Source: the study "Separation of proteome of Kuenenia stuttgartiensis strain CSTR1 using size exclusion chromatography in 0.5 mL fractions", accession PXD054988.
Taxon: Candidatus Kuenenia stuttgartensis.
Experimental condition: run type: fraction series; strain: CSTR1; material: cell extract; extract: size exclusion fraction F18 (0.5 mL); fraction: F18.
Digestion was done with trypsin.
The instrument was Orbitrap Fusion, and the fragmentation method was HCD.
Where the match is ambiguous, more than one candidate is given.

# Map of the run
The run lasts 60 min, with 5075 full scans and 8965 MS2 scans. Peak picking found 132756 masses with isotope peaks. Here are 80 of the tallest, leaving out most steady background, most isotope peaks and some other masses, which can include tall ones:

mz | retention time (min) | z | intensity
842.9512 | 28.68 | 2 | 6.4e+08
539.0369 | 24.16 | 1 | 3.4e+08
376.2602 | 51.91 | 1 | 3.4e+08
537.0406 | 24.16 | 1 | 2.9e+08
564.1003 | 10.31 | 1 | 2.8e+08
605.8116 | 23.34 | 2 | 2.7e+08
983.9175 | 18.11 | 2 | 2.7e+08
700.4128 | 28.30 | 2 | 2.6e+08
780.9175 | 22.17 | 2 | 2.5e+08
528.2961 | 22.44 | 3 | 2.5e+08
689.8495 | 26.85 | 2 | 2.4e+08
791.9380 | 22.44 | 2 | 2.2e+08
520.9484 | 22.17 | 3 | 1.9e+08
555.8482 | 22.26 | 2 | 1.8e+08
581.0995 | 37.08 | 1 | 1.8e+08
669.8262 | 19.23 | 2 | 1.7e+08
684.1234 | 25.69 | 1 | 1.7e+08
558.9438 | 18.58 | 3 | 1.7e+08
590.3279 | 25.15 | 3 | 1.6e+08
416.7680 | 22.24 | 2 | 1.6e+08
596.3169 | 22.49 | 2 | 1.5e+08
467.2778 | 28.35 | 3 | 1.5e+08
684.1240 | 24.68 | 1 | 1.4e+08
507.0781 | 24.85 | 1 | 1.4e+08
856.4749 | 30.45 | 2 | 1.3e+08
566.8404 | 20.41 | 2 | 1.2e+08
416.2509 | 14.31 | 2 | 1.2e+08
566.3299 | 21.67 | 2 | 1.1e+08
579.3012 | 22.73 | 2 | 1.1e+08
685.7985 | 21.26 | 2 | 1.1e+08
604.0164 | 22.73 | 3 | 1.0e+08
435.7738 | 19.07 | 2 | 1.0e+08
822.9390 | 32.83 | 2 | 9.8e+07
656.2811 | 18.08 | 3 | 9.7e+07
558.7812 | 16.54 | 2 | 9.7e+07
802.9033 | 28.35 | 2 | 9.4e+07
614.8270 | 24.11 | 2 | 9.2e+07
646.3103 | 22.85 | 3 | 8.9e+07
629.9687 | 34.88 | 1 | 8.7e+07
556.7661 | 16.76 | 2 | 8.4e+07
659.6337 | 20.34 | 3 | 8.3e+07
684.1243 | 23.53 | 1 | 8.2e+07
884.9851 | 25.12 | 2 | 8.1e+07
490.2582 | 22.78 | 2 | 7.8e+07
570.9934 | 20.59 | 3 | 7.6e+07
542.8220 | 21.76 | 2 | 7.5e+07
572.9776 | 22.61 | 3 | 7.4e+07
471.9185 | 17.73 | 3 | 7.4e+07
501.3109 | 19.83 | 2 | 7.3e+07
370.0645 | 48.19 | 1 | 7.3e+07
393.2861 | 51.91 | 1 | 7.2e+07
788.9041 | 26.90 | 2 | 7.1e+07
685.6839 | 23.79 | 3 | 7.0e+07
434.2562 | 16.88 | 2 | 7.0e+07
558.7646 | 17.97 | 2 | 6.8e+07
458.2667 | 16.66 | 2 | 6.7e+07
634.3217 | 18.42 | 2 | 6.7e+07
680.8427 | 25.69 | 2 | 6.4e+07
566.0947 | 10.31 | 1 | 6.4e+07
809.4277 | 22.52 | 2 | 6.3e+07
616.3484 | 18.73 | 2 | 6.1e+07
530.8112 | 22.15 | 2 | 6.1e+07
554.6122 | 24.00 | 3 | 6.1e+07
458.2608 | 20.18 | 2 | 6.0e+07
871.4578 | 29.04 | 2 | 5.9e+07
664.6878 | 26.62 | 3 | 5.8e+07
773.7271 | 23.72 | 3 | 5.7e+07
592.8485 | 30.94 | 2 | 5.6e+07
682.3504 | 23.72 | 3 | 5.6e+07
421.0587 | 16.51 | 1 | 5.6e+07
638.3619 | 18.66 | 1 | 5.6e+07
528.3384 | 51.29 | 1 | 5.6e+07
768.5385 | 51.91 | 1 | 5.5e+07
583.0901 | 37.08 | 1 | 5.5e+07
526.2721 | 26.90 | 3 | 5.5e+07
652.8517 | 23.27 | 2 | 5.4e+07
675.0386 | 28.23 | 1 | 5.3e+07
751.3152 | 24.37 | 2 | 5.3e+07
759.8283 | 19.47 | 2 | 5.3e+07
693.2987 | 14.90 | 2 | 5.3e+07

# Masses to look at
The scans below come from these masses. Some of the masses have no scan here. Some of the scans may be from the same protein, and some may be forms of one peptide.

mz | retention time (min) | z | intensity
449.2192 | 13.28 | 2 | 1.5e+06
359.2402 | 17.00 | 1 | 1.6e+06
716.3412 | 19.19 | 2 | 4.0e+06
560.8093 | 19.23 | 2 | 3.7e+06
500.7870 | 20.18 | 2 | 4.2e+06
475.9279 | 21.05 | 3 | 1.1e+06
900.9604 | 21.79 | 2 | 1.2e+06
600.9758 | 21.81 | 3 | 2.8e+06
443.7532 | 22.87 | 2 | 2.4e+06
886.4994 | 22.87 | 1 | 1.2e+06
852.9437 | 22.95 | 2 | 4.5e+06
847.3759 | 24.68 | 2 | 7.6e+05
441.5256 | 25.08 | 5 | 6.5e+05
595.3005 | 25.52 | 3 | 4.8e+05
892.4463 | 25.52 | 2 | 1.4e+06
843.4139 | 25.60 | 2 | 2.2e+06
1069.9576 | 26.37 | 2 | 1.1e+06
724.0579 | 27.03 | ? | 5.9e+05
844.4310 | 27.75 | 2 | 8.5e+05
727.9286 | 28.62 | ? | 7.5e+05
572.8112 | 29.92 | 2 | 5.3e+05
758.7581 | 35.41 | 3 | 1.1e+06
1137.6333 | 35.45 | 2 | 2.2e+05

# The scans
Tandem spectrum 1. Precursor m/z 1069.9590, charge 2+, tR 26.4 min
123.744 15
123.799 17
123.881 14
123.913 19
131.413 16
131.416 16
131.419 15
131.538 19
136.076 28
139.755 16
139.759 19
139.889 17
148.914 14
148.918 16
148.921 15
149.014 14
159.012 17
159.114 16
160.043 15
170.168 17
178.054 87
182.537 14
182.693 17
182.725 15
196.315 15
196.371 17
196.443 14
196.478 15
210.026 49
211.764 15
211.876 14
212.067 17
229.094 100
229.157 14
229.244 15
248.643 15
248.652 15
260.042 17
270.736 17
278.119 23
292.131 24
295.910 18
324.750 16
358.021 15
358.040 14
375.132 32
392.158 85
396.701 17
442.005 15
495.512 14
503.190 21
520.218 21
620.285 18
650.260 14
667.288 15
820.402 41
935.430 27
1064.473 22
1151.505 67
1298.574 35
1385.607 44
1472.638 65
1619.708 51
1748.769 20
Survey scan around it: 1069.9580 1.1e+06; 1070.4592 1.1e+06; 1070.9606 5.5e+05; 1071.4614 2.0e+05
Potential peptides:
1. NNYQFSSFSEDSLRGEC[Carbamidomethyl]V, 99%
Source protein: Putative diguanylate cyclase (KsCSTR_36420, A0A6G7GU86, Kuenenia stuttgartiensis)
Peak annotations:
ion	m/z
y2	278.119
y5	620.285
y7	820.402
y8	935.430
y9	1064.473
y10	1151.505
y11	1298.574
y12	1385.607
y13	1472.638
y14	1619.708
b2	229.094
b3	392.158
b4	520.218
b5	667.288
b2-NH3	212.067
b3-NH3	375.132
b4-NH3	503.190
b5-NH3	650.260
int. YQ	292.131
imm. Y	136.076

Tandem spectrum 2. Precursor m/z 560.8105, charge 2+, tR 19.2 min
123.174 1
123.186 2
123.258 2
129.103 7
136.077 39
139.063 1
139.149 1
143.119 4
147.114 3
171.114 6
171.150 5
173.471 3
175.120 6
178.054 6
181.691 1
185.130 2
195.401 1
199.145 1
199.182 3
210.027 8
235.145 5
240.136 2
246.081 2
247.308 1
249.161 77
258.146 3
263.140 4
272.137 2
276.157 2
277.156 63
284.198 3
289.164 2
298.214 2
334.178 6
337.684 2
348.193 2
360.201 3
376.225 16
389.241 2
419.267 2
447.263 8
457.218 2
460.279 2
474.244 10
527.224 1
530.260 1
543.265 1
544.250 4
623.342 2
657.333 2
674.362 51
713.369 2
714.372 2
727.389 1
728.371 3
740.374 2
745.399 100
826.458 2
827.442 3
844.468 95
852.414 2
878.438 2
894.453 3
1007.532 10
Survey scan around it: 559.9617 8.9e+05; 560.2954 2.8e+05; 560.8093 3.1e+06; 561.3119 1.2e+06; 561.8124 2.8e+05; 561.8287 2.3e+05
Potential peptides:
1. LYVAISNANR, 99%
Source protein: Putative diguanylate cyclase (KsCSTR_36420, A0A6G7GU86, Kuenenia stuttgartiensis)
Peak annotations:
ion	m/z
y1	175.120
y2	289.164
y3	360.201
y4	474.244
y6	674.362
y6²⁺	337.684
y7	745.399
y8	844.468
y9	1007.532
b2	277.156
b3	376.225
b4	447.263
y2-NH3	272.137
y4-NH3	457.218
y5-H2O	543.265
y5-NH3	544.250
y6-NH3	657.333
y7-H2O	727.389
y7-NH3	728.371
y8-H2O	826.458
y8-NH3	827.442
a2	249.161
a4	419.267
int. VA-CO	143.119
int. VA	171.114
int. AI	185.130
int. YV-CO	235.145
int. YV	263.140
int. VAI	284.198
int. YVA	334.178
imm. Y	136.077

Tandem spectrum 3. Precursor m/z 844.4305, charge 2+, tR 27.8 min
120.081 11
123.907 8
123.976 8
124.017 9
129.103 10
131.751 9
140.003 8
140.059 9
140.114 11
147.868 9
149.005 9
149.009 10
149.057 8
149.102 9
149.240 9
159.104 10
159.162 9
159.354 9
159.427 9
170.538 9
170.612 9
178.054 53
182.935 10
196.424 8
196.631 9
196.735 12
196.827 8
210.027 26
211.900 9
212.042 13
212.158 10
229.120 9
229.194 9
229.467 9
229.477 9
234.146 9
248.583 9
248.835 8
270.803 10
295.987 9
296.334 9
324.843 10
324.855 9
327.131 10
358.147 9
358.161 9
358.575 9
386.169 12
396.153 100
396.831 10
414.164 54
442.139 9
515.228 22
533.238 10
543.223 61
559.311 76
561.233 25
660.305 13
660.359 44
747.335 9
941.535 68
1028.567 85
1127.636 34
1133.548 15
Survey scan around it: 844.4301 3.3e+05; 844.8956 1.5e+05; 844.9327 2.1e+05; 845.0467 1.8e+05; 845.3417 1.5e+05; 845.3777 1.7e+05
Potential peptides:
1. [Gln->pyro-Glu]-QTNSFVSPAITPEVSK, 99%
Source protein: Putative diguanylate cyclase (KsCSTR_36420, A0A6G7GU86, Kuenenia stuttgartiensis)
Peak annotations:
ion	m/z
y2	234.146
y5	559.311
y6	660.359
y9	941.535
y10	1028.567
y11	1127.636
b3	327.131
b4	414.164
b5	561.233
b6	660.305
b7	747.335
y1-H2O	129.103
b4-H2O	396.153
b5-H2O	543.223
a4	386.169
a5	533.238
int. EV	229.120
imm. F	120.081

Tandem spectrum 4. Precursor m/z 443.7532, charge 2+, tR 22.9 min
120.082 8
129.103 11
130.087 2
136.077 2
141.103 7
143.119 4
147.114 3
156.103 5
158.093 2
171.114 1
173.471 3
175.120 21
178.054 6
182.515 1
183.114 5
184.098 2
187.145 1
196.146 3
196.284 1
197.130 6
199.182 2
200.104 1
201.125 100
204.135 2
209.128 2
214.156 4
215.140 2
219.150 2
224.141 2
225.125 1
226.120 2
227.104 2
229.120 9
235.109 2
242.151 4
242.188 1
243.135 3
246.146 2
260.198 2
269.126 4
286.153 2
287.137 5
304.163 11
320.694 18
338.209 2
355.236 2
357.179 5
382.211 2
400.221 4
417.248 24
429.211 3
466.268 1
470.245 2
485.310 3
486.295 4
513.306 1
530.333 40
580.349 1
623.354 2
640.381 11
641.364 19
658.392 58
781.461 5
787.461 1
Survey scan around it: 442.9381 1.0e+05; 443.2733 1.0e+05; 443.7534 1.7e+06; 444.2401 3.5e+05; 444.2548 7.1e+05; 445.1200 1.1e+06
Potential peptides:
1. DIQLLER, 99%
Source protein: Putative diguanylate cyclase (KsCSTR_36420, A0A6G7GU86, Kuenenia stuttgartiensis)
Peak annotations:
ion	m/z
y1	175.120
y2	304.163
y3	417.248
y4	530.333
y5	658.392
b2	229.120
b3	357.179
y1-NH3	158.093
y2-H2O	286.153
y2-NH3	287.137
y3-NH3	400.221
y4-NH3	513.306
y5-H2O	640.381
y5-NH3	641.364
y5-H2O²⁺	320.694
a2	201.125
int. IQ-CO	214.156
int. LE-CO	215.140
int. LE-H2O	225.125
int. IQ	242.151
int. LE	243.135
int. IQL	355.236

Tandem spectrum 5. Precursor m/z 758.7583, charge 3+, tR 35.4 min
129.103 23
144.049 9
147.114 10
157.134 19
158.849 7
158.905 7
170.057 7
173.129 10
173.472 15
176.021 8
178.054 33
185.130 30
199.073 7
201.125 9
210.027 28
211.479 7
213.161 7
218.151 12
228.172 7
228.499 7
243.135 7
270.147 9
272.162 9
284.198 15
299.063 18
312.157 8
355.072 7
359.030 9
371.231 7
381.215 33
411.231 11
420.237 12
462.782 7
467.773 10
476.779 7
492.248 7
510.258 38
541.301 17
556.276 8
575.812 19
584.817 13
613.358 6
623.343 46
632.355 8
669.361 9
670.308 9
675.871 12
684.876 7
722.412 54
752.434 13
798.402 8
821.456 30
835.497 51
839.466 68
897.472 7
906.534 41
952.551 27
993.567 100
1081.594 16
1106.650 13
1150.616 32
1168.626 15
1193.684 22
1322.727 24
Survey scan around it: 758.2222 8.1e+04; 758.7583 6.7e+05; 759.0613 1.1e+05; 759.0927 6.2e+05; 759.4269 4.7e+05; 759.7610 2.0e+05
Potential peptides:
1. ALVKPENSIESLSALVLEYAK, 99%
Source protein: Putative diguanylate cyclase (KsCSTR_36420, A0A6G7GU86, Kuenenia stuttgartiensis)
Peak annotations:
ion	m/z
y1	147.114
y2	218.151
y3	381.215
y4	510.258
y5	623.343
y6	722.412
y7	835.497
y8	906.534
y9	993.567
y10	1106.650
y11	1193.684
y12	1322.727
b2	185.130
b3	284.198
b7	752.434
b8	839.466
b8²⁺	420.237
b9	952.551
b9²⁺	476.779
b10	1081.594
b10²⁺	541.301
b11	1168.626
b11²⁺	584.817
b13²⁺	684.876
y1-H2O	129.103
y2-NH3	201.125
y4-H2O	492.248
b8-H2O	821.456
b8-H2O²⁺	411.231
b9-H2O²⁺	467.773
b11-H2O	1150.616
b11-H2O²⁺	575.812
b12-H2O²⁺	632.355
b13-H2O²⁺	675.871
a2	157.134
int. LV	213.161
int. VK	228.172
int. IE	243.135
int. LSA	272.162
int. SALV	371.231
int. PENSIE	670.308

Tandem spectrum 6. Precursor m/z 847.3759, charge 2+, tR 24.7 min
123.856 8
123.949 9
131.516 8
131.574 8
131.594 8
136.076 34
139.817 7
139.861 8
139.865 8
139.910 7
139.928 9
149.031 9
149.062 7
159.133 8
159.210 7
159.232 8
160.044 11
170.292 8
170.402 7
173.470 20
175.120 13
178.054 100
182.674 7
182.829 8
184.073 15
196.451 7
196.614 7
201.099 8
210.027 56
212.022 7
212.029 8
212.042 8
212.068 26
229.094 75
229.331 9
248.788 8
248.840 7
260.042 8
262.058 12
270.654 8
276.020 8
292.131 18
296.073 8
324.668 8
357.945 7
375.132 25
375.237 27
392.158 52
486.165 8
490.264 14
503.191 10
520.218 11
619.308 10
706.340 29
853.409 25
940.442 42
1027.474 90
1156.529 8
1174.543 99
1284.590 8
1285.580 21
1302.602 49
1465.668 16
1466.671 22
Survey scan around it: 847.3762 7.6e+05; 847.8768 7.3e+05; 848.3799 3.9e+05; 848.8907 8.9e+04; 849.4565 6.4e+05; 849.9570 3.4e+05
Against scan 1, this peptide measures about 445.17 Da lighter. Recurring here: scan 1's b2, b3 and b4. Moved by the same mass: that scan's y5 to 175.120 (y1 here), y7 to 375.237 (y3 here), y8 to 490.264 (y4 here), y9 to 619.308 (y5 here), y10 to 706.340 (y6 here).
Potential peptides:
1. NNYQFSSFSEDSLR, 99%
Source protein: Putative diguanylate cyclase (KsCSTR_36420, A0A6G7GU86, Kuenenia stuttgartiensis)
Peak annotations:
ion	m/z
y1	175.120
y3	375.237
y4	490.264
y5	619.308
y6	706.340
y7	853.409
y8	940.442
y9	1027.474
y10	1174.543
y11	1302.602
y12	1465.668
b2	229.094
b3	392.158
b4	520.218
y10-H2O	1156.529
y11-H2O	1284.590
y11-NH3	1285.580
b2-NH3	212.068
b3-NH3	375.132
b4-NH3	503.191
a2	201.099
int. YQ	292.131
imm. Y	136.076
y12 isotope	1466.671

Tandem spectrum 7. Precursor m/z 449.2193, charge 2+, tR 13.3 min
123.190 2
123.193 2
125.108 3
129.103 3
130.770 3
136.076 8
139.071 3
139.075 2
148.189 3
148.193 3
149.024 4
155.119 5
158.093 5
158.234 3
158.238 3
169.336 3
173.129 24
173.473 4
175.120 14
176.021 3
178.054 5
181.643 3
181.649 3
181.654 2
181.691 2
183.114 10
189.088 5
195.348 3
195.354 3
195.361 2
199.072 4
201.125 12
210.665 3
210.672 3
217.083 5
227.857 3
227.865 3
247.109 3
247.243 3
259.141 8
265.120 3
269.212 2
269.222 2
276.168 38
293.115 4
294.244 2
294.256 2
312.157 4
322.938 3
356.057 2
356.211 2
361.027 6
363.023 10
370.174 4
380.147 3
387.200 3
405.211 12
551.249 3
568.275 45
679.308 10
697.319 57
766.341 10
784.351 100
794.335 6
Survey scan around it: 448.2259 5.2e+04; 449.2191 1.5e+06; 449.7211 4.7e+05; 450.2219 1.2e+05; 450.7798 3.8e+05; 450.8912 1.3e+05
Potential peptides:
1. LSEYETR, 99%
Source protein: Putative diguanylate cyclase (KsCSTR_36420, A0A6G7GU86, Kuenenia stuttgartiensis)
Peak annotations:
ion	m/z
y1	175.120
y2	276.168
y3	405.211
y4	568.275
y5	697.319
y6	784.351
b2	201.125
y1-NH3	158.093
y2-NH3	259.141
y3-H2O	387.200
y4-NH3	551.249
y5-H2O	679.308
y6-H2O	766.341
b2-H2O	183.114
b3-H2O	312.157
a2	173.129
int. SE-CO	189.088
int. SE-H2O	199.072
int. SE	217.083
int. EY-CO	265.120
int. EY	293.115
int. SEY	380.147
imm. Y	136.076

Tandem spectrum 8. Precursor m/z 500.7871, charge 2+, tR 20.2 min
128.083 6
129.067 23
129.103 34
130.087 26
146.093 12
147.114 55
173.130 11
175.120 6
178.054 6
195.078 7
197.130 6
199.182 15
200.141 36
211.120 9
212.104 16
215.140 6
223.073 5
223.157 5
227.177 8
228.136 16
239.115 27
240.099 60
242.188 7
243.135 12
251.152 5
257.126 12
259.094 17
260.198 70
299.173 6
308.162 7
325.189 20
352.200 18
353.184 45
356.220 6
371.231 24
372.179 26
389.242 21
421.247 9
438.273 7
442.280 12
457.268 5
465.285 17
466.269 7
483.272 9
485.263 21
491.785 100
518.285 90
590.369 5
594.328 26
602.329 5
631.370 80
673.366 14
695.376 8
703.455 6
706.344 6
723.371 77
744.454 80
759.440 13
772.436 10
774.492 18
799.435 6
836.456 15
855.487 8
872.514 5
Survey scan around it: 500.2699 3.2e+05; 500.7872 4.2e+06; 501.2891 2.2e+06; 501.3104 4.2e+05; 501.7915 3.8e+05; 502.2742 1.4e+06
Potential peptides:
1. QQLIEEIK, 99%
Source protein: Putative diguanylate cyclase (KsCSTR_36420, A0A6G7GU86, Kuenenia stuttgartiensis)
Peak annotations:
ion	m/z
y1	147.114
y2	260.198
y3	389.242
y4	518.285
y5	631.370
y6	744.454
y7	872.514
b2	257.126
y1-H2O	129.103
y1-NH3	130.087
y2-H2O	242.188
y3-H2O	371.231
y7-NH3	855.487
b2-H2O	239.115
b2-NH3	240.099
b3-H2O	352.200
b3-NH3	353.184
b4-H2O	465.285
b4-NH3	466.269
b5-H2O	594.328
b6-H2O	723.371
b7-H2O	836.456
precursor-H2O²⁺	491.785
int. LI-CO	199.182
int. IE-CO	215.140
int. LI	227.177
int. IE	243.135
int. EE	259.094
int. LIE	356.220
int. IEE	372.179
int. LIEE	485.263
Another precursor seems to contribute: NIALAFKPK/2 at m/z 501.31, with b2 228.136, b3 299.173, y5 590.369, y6 703.455, y7 774.492

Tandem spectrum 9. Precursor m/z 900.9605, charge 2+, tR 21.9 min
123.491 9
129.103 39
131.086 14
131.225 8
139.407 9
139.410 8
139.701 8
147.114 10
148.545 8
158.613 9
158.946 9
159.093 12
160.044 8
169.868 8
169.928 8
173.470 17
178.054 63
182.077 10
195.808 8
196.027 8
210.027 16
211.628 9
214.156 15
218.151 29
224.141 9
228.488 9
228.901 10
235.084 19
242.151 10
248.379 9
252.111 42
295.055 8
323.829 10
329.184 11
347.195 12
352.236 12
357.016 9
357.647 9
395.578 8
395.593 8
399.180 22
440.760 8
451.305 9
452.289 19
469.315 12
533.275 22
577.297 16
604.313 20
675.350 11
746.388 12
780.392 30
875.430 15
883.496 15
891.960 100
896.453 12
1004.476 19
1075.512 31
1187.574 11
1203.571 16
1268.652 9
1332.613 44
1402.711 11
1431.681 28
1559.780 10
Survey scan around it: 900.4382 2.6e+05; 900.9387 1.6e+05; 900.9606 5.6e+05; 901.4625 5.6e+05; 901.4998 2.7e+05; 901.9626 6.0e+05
Potential peptides:
1. QLKVEQAEEAAAWEAK, 99%
Source protein: Putative diguanylate cyclase (KsCSTR_36420, A0A6G7GU86, Kuenenia stuttgartiensis)
Peak annotations:
ion	m/z
y1	147.114
y2	218.151
y3	347.195
y4	533.275
y5	604.313
y6	675.350
y7	746.388
y8	875.430
y9	1004.476
y10	1075.512
y11	1203.571
y12	1332.613
y13	1431.681
y14	1559.780
y14²⁺	780.392
b2	242.151
b4	469.315
b12	1268.652
y1-H2O	129.103
y3-H2O	329.184
b2-H2O	224.141
b3-H2O	352.236
b4-H2O	451.305
b4-NH3	452.289
a2	214.156
precursor-H2O²⁺	891.960
imm. W	159.093

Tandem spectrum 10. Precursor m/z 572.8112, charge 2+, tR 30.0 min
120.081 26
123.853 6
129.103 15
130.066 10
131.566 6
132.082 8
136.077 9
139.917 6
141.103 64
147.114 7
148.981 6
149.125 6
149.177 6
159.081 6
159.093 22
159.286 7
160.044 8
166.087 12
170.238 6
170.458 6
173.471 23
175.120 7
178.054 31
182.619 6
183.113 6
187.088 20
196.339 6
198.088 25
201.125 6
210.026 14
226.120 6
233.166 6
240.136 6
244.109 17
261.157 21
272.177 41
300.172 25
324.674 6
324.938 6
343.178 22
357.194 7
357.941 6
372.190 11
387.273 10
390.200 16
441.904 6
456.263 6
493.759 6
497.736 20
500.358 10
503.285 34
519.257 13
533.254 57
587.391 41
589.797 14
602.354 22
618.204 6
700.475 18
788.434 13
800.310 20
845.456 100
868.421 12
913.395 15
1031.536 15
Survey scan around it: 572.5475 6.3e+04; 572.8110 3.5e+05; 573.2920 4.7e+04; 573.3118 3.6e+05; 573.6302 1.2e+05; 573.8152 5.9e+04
Potential peptides:
1. LWGWVLENK, 99%
Source protein: Putative diguanylate cyclase (KsCSTR_36420, A0A6G7GU86, Kuenenia stuttgartiensis)
Peak annotations:
ion	m/z
y1	147.114
y2	261.157
y3	390.200
y4	503.285
y5	602.354
y6	788.434
y7	845.456
y8	1031.536
b2	300.172
b3	357.194
y1-H2O	129.103
y3-H2O	372.190
a2	272.177
int. GWV	343.178
int. GWVL	456.263
imm. W	159.093

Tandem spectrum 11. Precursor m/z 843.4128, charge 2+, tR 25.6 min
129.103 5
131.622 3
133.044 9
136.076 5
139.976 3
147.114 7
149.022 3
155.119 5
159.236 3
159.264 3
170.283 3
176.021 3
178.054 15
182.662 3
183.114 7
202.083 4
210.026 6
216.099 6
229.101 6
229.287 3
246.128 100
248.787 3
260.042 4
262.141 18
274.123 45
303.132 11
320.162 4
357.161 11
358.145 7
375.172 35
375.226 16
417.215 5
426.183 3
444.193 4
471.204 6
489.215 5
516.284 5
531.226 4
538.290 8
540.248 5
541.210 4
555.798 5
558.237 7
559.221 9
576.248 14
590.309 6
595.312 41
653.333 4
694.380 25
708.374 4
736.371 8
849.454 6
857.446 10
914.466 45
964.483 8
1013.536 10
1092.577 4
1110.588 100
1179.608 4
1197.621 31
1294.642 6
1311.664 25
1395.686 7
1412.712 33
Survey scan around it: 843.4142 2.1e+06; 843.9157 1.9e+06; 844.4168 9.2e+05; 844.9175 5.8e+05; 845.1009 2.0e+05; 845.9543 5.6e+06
Potential peptides:
1. C[Carbamidomethyl]LTNSPVGYVGYIDK, 99%
Source protein: Putative diguanylate cyclase (KsCSTR_36420, A0A6G7GU86, Kuenenia stuttgartiensis)
Peak annotations:
ion	m/z
y1	147.114
y2	262.141
y3	375.226
y4	538.290
y5	595.312
y6	694.380
y7	857.446
y8	914.466
y9	1013.536
y10	1110.588
y10²⁺	555.798
y11	1197.621
y12	1311.664
y13	1412.712
b2	274.123
b3	375.172
b4	489.215
b5	576.248
y1-H2O	129.103
y10-H2O	1092.577
y11-H2O	1179.608
y11-H2O²⁺	590.309
y12-NH3	1294.642
y13-NH3	1395.686
b3-H2O	357.161
b4-H2O	471.204
b5-H2O	558.237
b5-NH3	559.221
a1	133.044
a2	246.128
int. NS	202.083
int. TN	216.099
int. TNS	303.132
int. VGY	320.162
int. PVGY	417.215
int. PVGYV	516.284
imm. Y	136.076

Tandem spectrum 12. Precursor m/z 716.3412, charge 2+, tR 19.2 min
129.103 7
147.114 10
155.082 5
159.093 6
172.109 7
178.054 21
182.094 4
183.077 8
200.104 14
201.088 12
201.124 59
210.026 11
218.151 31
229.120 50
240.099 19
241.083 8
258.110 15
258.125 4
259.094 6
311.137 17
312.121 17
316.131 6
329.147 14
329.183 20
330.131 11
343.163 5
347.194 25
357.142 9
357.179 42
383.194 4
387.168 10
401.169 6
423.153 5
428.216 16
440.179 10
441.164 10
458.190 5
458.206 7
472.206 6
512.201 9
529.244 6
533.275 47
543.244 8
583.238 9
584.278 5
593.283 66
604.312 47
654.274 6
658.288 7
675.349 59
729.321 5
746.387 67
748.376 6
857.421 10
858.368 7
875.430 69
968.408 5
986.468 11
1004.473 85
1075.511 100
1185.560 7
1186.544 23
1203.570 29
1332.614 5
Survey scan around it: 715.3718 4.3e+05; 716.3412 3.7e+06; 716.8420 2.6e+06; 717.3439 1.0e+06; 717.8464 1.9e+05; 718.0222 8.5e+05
Compared with scan 9, this peptide measures about 369.24 Da lighter. Recurring here: scan 9's y5, y6, y7, y8, y9, y10, y11 and y12.
Potential peptides:
1. VEQAEEAAAWEAK, 99%
Source protein: Putative diguanylate cyclase (KsCSTR_36420, A0A6G7GU86, Kuenenia stuttgartiensis)
Peak annotations:
ion	m/z
y1	147.114
y2	218.151
y3	347.194
y4	533.275
y5	604.312
y6	675.349
y7	746.387
y8	875.430
y9	1004.473
y10	1075.511
y11	1203.570
y12	1332.614
b2	229.120
b3	357.179
b4	428.216
y1-H2O	129.103
y8-H2O	857.421
y9-H2O	986.468
y11-H2O	1185.560
y11-NH3	1186.544
y11-H2O²⁺	593.283
a2	201.124
a3	329.183
int. QA-CO	172.109
int. AE-H2O	183.077
int. QA	200.104
int. AE	201.088
int. EQ-H2O	240.099
int. EE-H2O	241.083
int. EQ	258.110
int. AW	258.125
int. EE	259.094
int. EQA-H2O	311.137
int. AEE-H2O	312.121
int. WE	316.131
int. EQA	329.147
int. AEE	330.131
int. EAAA	343.163
int. AWE	387.168
int. AEEA	401.169
int. EQAE	458.190
int. AAWE	458.206
imm. W	159.093

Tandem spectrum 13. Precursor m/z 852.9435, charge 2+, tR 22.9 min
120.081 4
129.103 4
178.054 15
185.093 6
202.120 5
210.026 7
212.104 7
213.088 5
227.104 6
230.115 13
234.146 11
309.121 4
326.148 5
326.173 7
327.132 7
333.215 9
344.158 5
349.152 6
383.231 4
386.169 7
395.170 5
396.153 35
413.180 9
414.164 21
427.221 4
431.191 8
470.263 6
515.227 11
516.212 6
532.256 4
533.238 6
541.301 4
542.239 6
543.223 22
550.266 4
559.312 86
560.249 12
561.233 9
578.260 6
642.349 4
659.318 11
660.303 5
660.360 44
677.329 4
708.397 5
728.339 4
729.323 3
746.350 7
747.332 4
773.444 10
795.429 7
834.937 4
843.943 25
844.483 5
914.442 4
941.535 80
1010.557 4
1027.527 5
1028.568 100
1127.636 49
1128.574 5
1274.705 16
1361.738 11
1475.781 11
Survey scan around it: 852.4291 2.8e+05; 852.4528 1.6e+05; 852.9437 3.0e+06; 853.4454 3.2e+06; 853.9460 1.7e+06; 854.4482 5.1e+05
Relative to scan 3, the neutral mass is about 17.03 Da heavier. Recurring here: scan 3's y2, y5, y6, y9, y10 and y11. Moved by the same mass: that scan's b3 to 344.158, b4 to 431.191, b5 to 578.260, b6 to 677.329.
Potential peptides:
1. QTNSFVSPAITPEVSK, 99%
Source protein: Putative diguanylate cyclase (KsCSTR_36420, A0A6G7GU86, Kuenenia stuttgartiensis)
Peak annotations:
ion	m/z
y2	234.146
y3	333.215
y5	559.312
y6	660.360
y7	773.444
y8	844.483
y9	941.535
y10	1028.568
y11	1127.636
y12	1274.705
y13	1361.738
y14	1475.781
b2	230.115
b3	344.158
b4	431.191
b5	578.260
b6	677.329
y1-H2O	129.103
y5-H2O	541.301
y6-H2O	642.349
y10-H2O	1010.557
b2-H2O	212.104
b2-NH3	213.088
b3-H2O	326.148
b3-NH3	327.132
b4-H2O	413.180
b4-NH3	414.164
b5-H2O	560.249
b5-NH3	561.233
b6-H2O	659.318
b6-NH3	660.303
b7-H2O	746.350
b7-NH3	747.332
b9-H2O	914.442
b10-H2O	1027.527
b11-H2O	1128.574
a2	202.120
a5	550.266
precursor-H2O²⁺	843.943
int. SP	185.093
int. PE	227.104
int. PEV	326.173
int. NSF	349.152
int. PAIT	383.231
int. TPEV	427.221
imm. F	120.081

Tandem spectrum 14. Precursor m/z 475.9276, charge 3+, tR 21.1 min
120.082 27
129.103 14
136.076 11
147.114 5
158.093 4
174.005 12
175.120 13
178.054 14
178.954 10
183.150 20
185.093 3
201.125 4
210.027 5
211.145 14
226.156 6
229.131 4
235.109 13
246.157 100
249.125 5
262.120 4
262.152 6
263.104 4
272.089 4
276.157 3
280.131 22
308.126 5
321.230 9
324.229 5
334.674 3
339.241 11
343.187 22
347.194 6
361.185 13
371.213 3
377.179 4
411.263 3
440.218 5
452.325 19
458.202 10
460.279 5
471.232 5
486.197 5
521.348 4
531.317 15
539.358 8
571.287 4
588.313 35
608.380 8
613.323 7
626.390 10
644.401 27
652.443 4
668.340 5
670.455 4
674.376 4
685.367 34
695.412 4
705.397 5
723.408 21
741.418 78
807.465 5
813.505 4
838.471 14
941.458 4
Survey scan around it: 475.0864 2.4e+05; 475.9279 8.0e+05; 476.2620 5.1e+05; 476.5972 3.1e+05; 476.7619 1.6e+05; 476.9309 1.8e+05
Potential peptides:
1. KPLLSSDPLNDAR, 99%
Source protein: Putative diguanylate cyclase (KsCSTR_36420, A0A6G7GU86, Kuenenia stuttgartiensis)
Peak annotations:
ion	m/z
y1	175.120
y2	246.157
y3	361.185
y5	588.313
y6	685.367
y6²⁺	343.187
b2	226.156
b3	339.241
b4	452.325
b5	539.358
b6	626.390
b7	741.418
b7²⁺	371.213
b8	838.471
y1-NH3	158.093
y2-NH3	229.131
y4-NH3	458.202
y5-NH3	571.287
y6-NH3	668.340
y6-NH3²⁺	334.674
b3-H2O	321.230
b5-H2O	521.348
b6-H2O	608.380
b7-H2O	723.408
int. PL-CO	183.150
int. LS	201.125
int. PL	211.145
int. PLL	324.229
int. PLLS	411.263
int. DPLN	440.218
int. PLLSSD	613.323

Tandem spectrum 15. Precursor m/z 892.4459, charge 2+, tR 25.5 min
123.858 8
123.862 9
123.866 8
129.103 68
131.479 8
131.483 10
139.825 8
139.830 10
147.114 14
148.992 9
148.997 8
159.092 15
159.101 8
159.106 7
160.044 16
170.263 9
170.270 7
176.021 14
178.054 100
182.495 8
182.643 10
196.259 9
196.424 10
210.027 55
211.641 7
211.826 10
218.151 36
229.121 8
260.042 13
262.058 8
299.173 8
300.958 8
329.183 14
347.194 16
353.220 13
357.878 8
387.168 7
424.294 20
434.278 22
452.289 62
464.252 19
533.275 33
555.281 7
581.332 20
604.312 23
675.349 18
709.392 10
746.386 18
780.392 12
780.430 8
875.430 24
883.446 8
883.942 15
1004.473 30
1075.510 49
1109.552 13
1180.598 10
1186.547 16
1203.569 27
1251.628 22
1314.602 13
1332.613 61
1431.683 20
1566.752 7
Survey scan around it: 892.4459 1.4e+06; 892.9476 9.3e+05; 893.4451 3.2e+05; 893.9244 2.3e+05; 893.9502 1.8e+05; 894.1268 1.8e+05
Compared with scan 9, the neutral mass is about 17.03 Da lighter. Shared peaks include scan 9's y7, y8, y9, y10, y11, y12, y13 and y14²⁺. Shifted by that mass: scan 9's b4 to 452.289, b12 to 1251.628.
Potential peptides:
1. [Gln->pyro-Glu]-QLKVEQAEEAAAWEAK, 99%
Source protein: Putative diguanylate cyclase (KsCSTR_36420, A0A6G7GU86, Kuenenia stuttgartiensis)
Peak annotations:
ion	m/z
y1	147.114
y2	218.151
y3	347.194
y4	533.275
y5	604.312
y6	675.349
y7	746.386
y8	875.430
y9	1004.473
y10	1075.510
y11	1203.569
y12	1332.613
y13	1431.683
y14²⁺	780.392
b3	353.220
b4	452.289
b5	581.332
b6	709.392
b7	780.430
b10	1109.552
b10²⁺	555.281
b11	1180.598
b12	1251.628
b14	1566.752
y1-H2O	129.103
y3-H2O	329.183
y11-NH3	1186.547
y12-H2O	1314.602
b4-H2O	434.278
a4	424.294
precursor-H2O²⁺	883.446
precursor-NH3²⁺	883.942
int. VE	229.121
int. AWE	387.168
imm. W	159.092

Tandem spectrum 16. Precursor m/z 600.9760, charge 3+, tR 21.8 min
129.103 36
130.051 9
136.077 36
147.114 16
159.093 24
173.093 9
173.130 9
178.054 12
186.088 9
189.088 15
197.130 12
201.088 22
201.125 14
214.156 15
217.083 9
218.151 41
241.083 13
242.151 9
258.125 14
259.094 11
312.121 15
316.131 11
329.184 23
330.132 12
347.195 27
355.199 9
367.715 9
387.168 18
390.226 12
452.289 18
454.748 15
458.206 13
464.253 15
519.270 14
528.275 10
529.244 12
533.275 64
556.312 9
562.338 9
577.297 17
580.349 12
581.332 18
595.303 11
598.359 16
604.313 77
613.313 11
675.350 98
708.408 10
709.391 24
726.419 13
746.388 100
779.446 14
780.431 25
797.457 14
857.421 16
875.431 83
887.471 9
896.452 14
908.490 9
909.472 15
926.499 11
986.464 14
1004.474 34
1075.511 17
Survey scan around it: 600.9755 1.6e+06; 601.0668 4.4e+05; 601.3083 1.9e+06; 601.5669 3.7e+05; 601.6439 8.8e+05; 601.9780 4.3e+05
Same neutral mass as scan 9, in a different charge state and at about the same time. Shared peaks include that scan's y3, y4, y5, y6, y7, y8, y9 and y10.
Potential peptides:
1. QLKVEQAEEAAAWEAK, 99%
Source protein: Putative diguanylate cyclase (KsCSTR_36420, A0A6G7GU86, Kuenenia stuttgartiensis)
Peak annotations:
ion	m/z
y1	147.114
y2	218.151
y3	347.195
y4	533.275
y5	604.313
y6	675.350
y7	746.388
y8	875.431
y9	1004.474
y10	1075.511
b2	242.151
b5	598.359
b6	726.419
b7	797.457
b8	926.499
b9²⁺	528.275
y1-H2O	129.103
y2-NH3	201.125
y3-H2O	329.184
y8-H2O	857.421
y9-H2O	986.464
b4-NH3	452.289
b5-H2O	580.349
b5-NH3	581.332
b6-H2O	708.408
b6-NH3	709.391
b6-NH3²⁺	355.199
b7-H2O	779.446
b7-NH3	780.431
b7-H2O²⁺	390.226
b8-H2O	908.490
b8-NH3	909.472
b8-H2O²⁺	454.748
b9-H2O²⁺	519.270
a2	214.156
precursor-NH3³⁺	595.303
int. AE-CO	173.093
int. AE	201.088
int. EE-H2O	241.083
int. AW	258.125
int. EE	259.094
int. AEE-H2O	312.121
int. WE	316.131
int. AEE	330.132
int. AWE	387.168
int. AAWE	458.206
imm. W	159.093

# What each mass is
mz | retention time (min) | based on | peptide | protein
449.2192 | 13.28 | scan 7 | LSEYETR | Putative diguanylate cyclase (A0A6G7GU86)
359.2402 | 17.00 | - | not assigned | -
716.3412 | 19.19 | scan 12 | VEQAEEAAAWEAK | Putative diguanylate cyclase (A0A6G7GU86)
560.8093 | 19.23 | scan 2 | LYVAISNANR | Putative diguanylate cyclase (A0A6G7GU86)
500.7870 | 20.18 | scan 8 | QQLIEEIK | Putative diguanylate cyclase (A0A6G7GU86)
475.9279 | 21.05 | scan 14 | KPLLSSDPLNDAR | Putative diguanylate cyclase (A0A6G7GU86)
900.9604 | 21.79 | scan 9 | QLKVEQAEEAAAWEAK | Putative diguanylate cyclase (A0A6G7GU86)
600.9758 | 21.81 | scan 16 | QLKVEQAEEAAAWEAK | Putative diguanylate cyclase (A0A6G7GU86)
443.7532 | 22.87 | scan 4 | DIQLLER | Putative diguanylate cyclase (A0A6G7GU86)
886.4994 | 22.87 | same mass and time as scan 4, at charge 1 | DIQLLER | Putative diguanylate cyclase (A0A6G7GU86)
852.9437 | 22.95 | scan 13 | QTNSFVSPAITPEVSK | Putative diguanylate cyclase (A0A6G7GU86)
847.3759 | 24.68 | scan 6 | NNYQFSSFSEDSLR | Putative diguanylate cyclase (A0A6G7GU86)
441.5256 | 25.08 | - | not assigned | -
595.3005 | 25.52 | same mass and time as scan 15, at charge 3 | [Gln->pyro-Glu]-QLKVEQAEEAAAWEAK | Putative diguanylate cyclase (A0A6G7GU86)
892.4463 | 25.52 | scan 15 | [Gln->pyro-Glu]-QLKVEQAEEAAAWEAK | Putative diguanylate cyclase (A0A6G7GU86)
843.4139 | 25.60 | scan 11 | C[Carbamidomethyl]LTNSPVGYVGYIDK | Putative diguanylate cyclase (A0A6G7GU86)
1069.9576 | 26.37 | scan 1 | NNYQFSSFSEDSLRGEC[Carbamidomethyl]V | Putative diguanylate cyclase (A0A6G7GU86)
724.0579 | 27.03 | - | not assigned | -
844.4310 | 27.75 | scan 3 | [Gln->pyro-Glu]-QTNSFVSPAITPEVSK | Putative diguanylate cyclase (A0A6G7GU86)
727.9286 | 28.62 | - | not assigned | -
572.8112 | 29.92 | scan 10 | LWGWVLENK | Putative diguanylate cyclase (A0A6G7GU86)
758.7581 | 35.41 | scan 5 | ALVKPENSIESLSALVLEYAK | Putative diguanylate cyclase (A0A6G7GU86)
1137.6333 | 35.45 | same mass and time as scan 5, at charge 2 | ALVKPENSIESLSALVLEYAK | Putative diguanylate cyclase (A0A6G7GU86)

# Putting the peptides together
- Scans 1, 2, 3, 4, 5, 6, 7, 8, 9, 10, 11, 12, 13, 14, 15 and 16: 13 peptides of Putative diguanylate cyclase (KsCSTR_36420, A0A6G7GU86, Kuenenia stuttgartiensis). These scans cover residues 20-27, 33-55, 66-117, 134-155, 197-203, 243-252 and 381-398 of its 398 residues.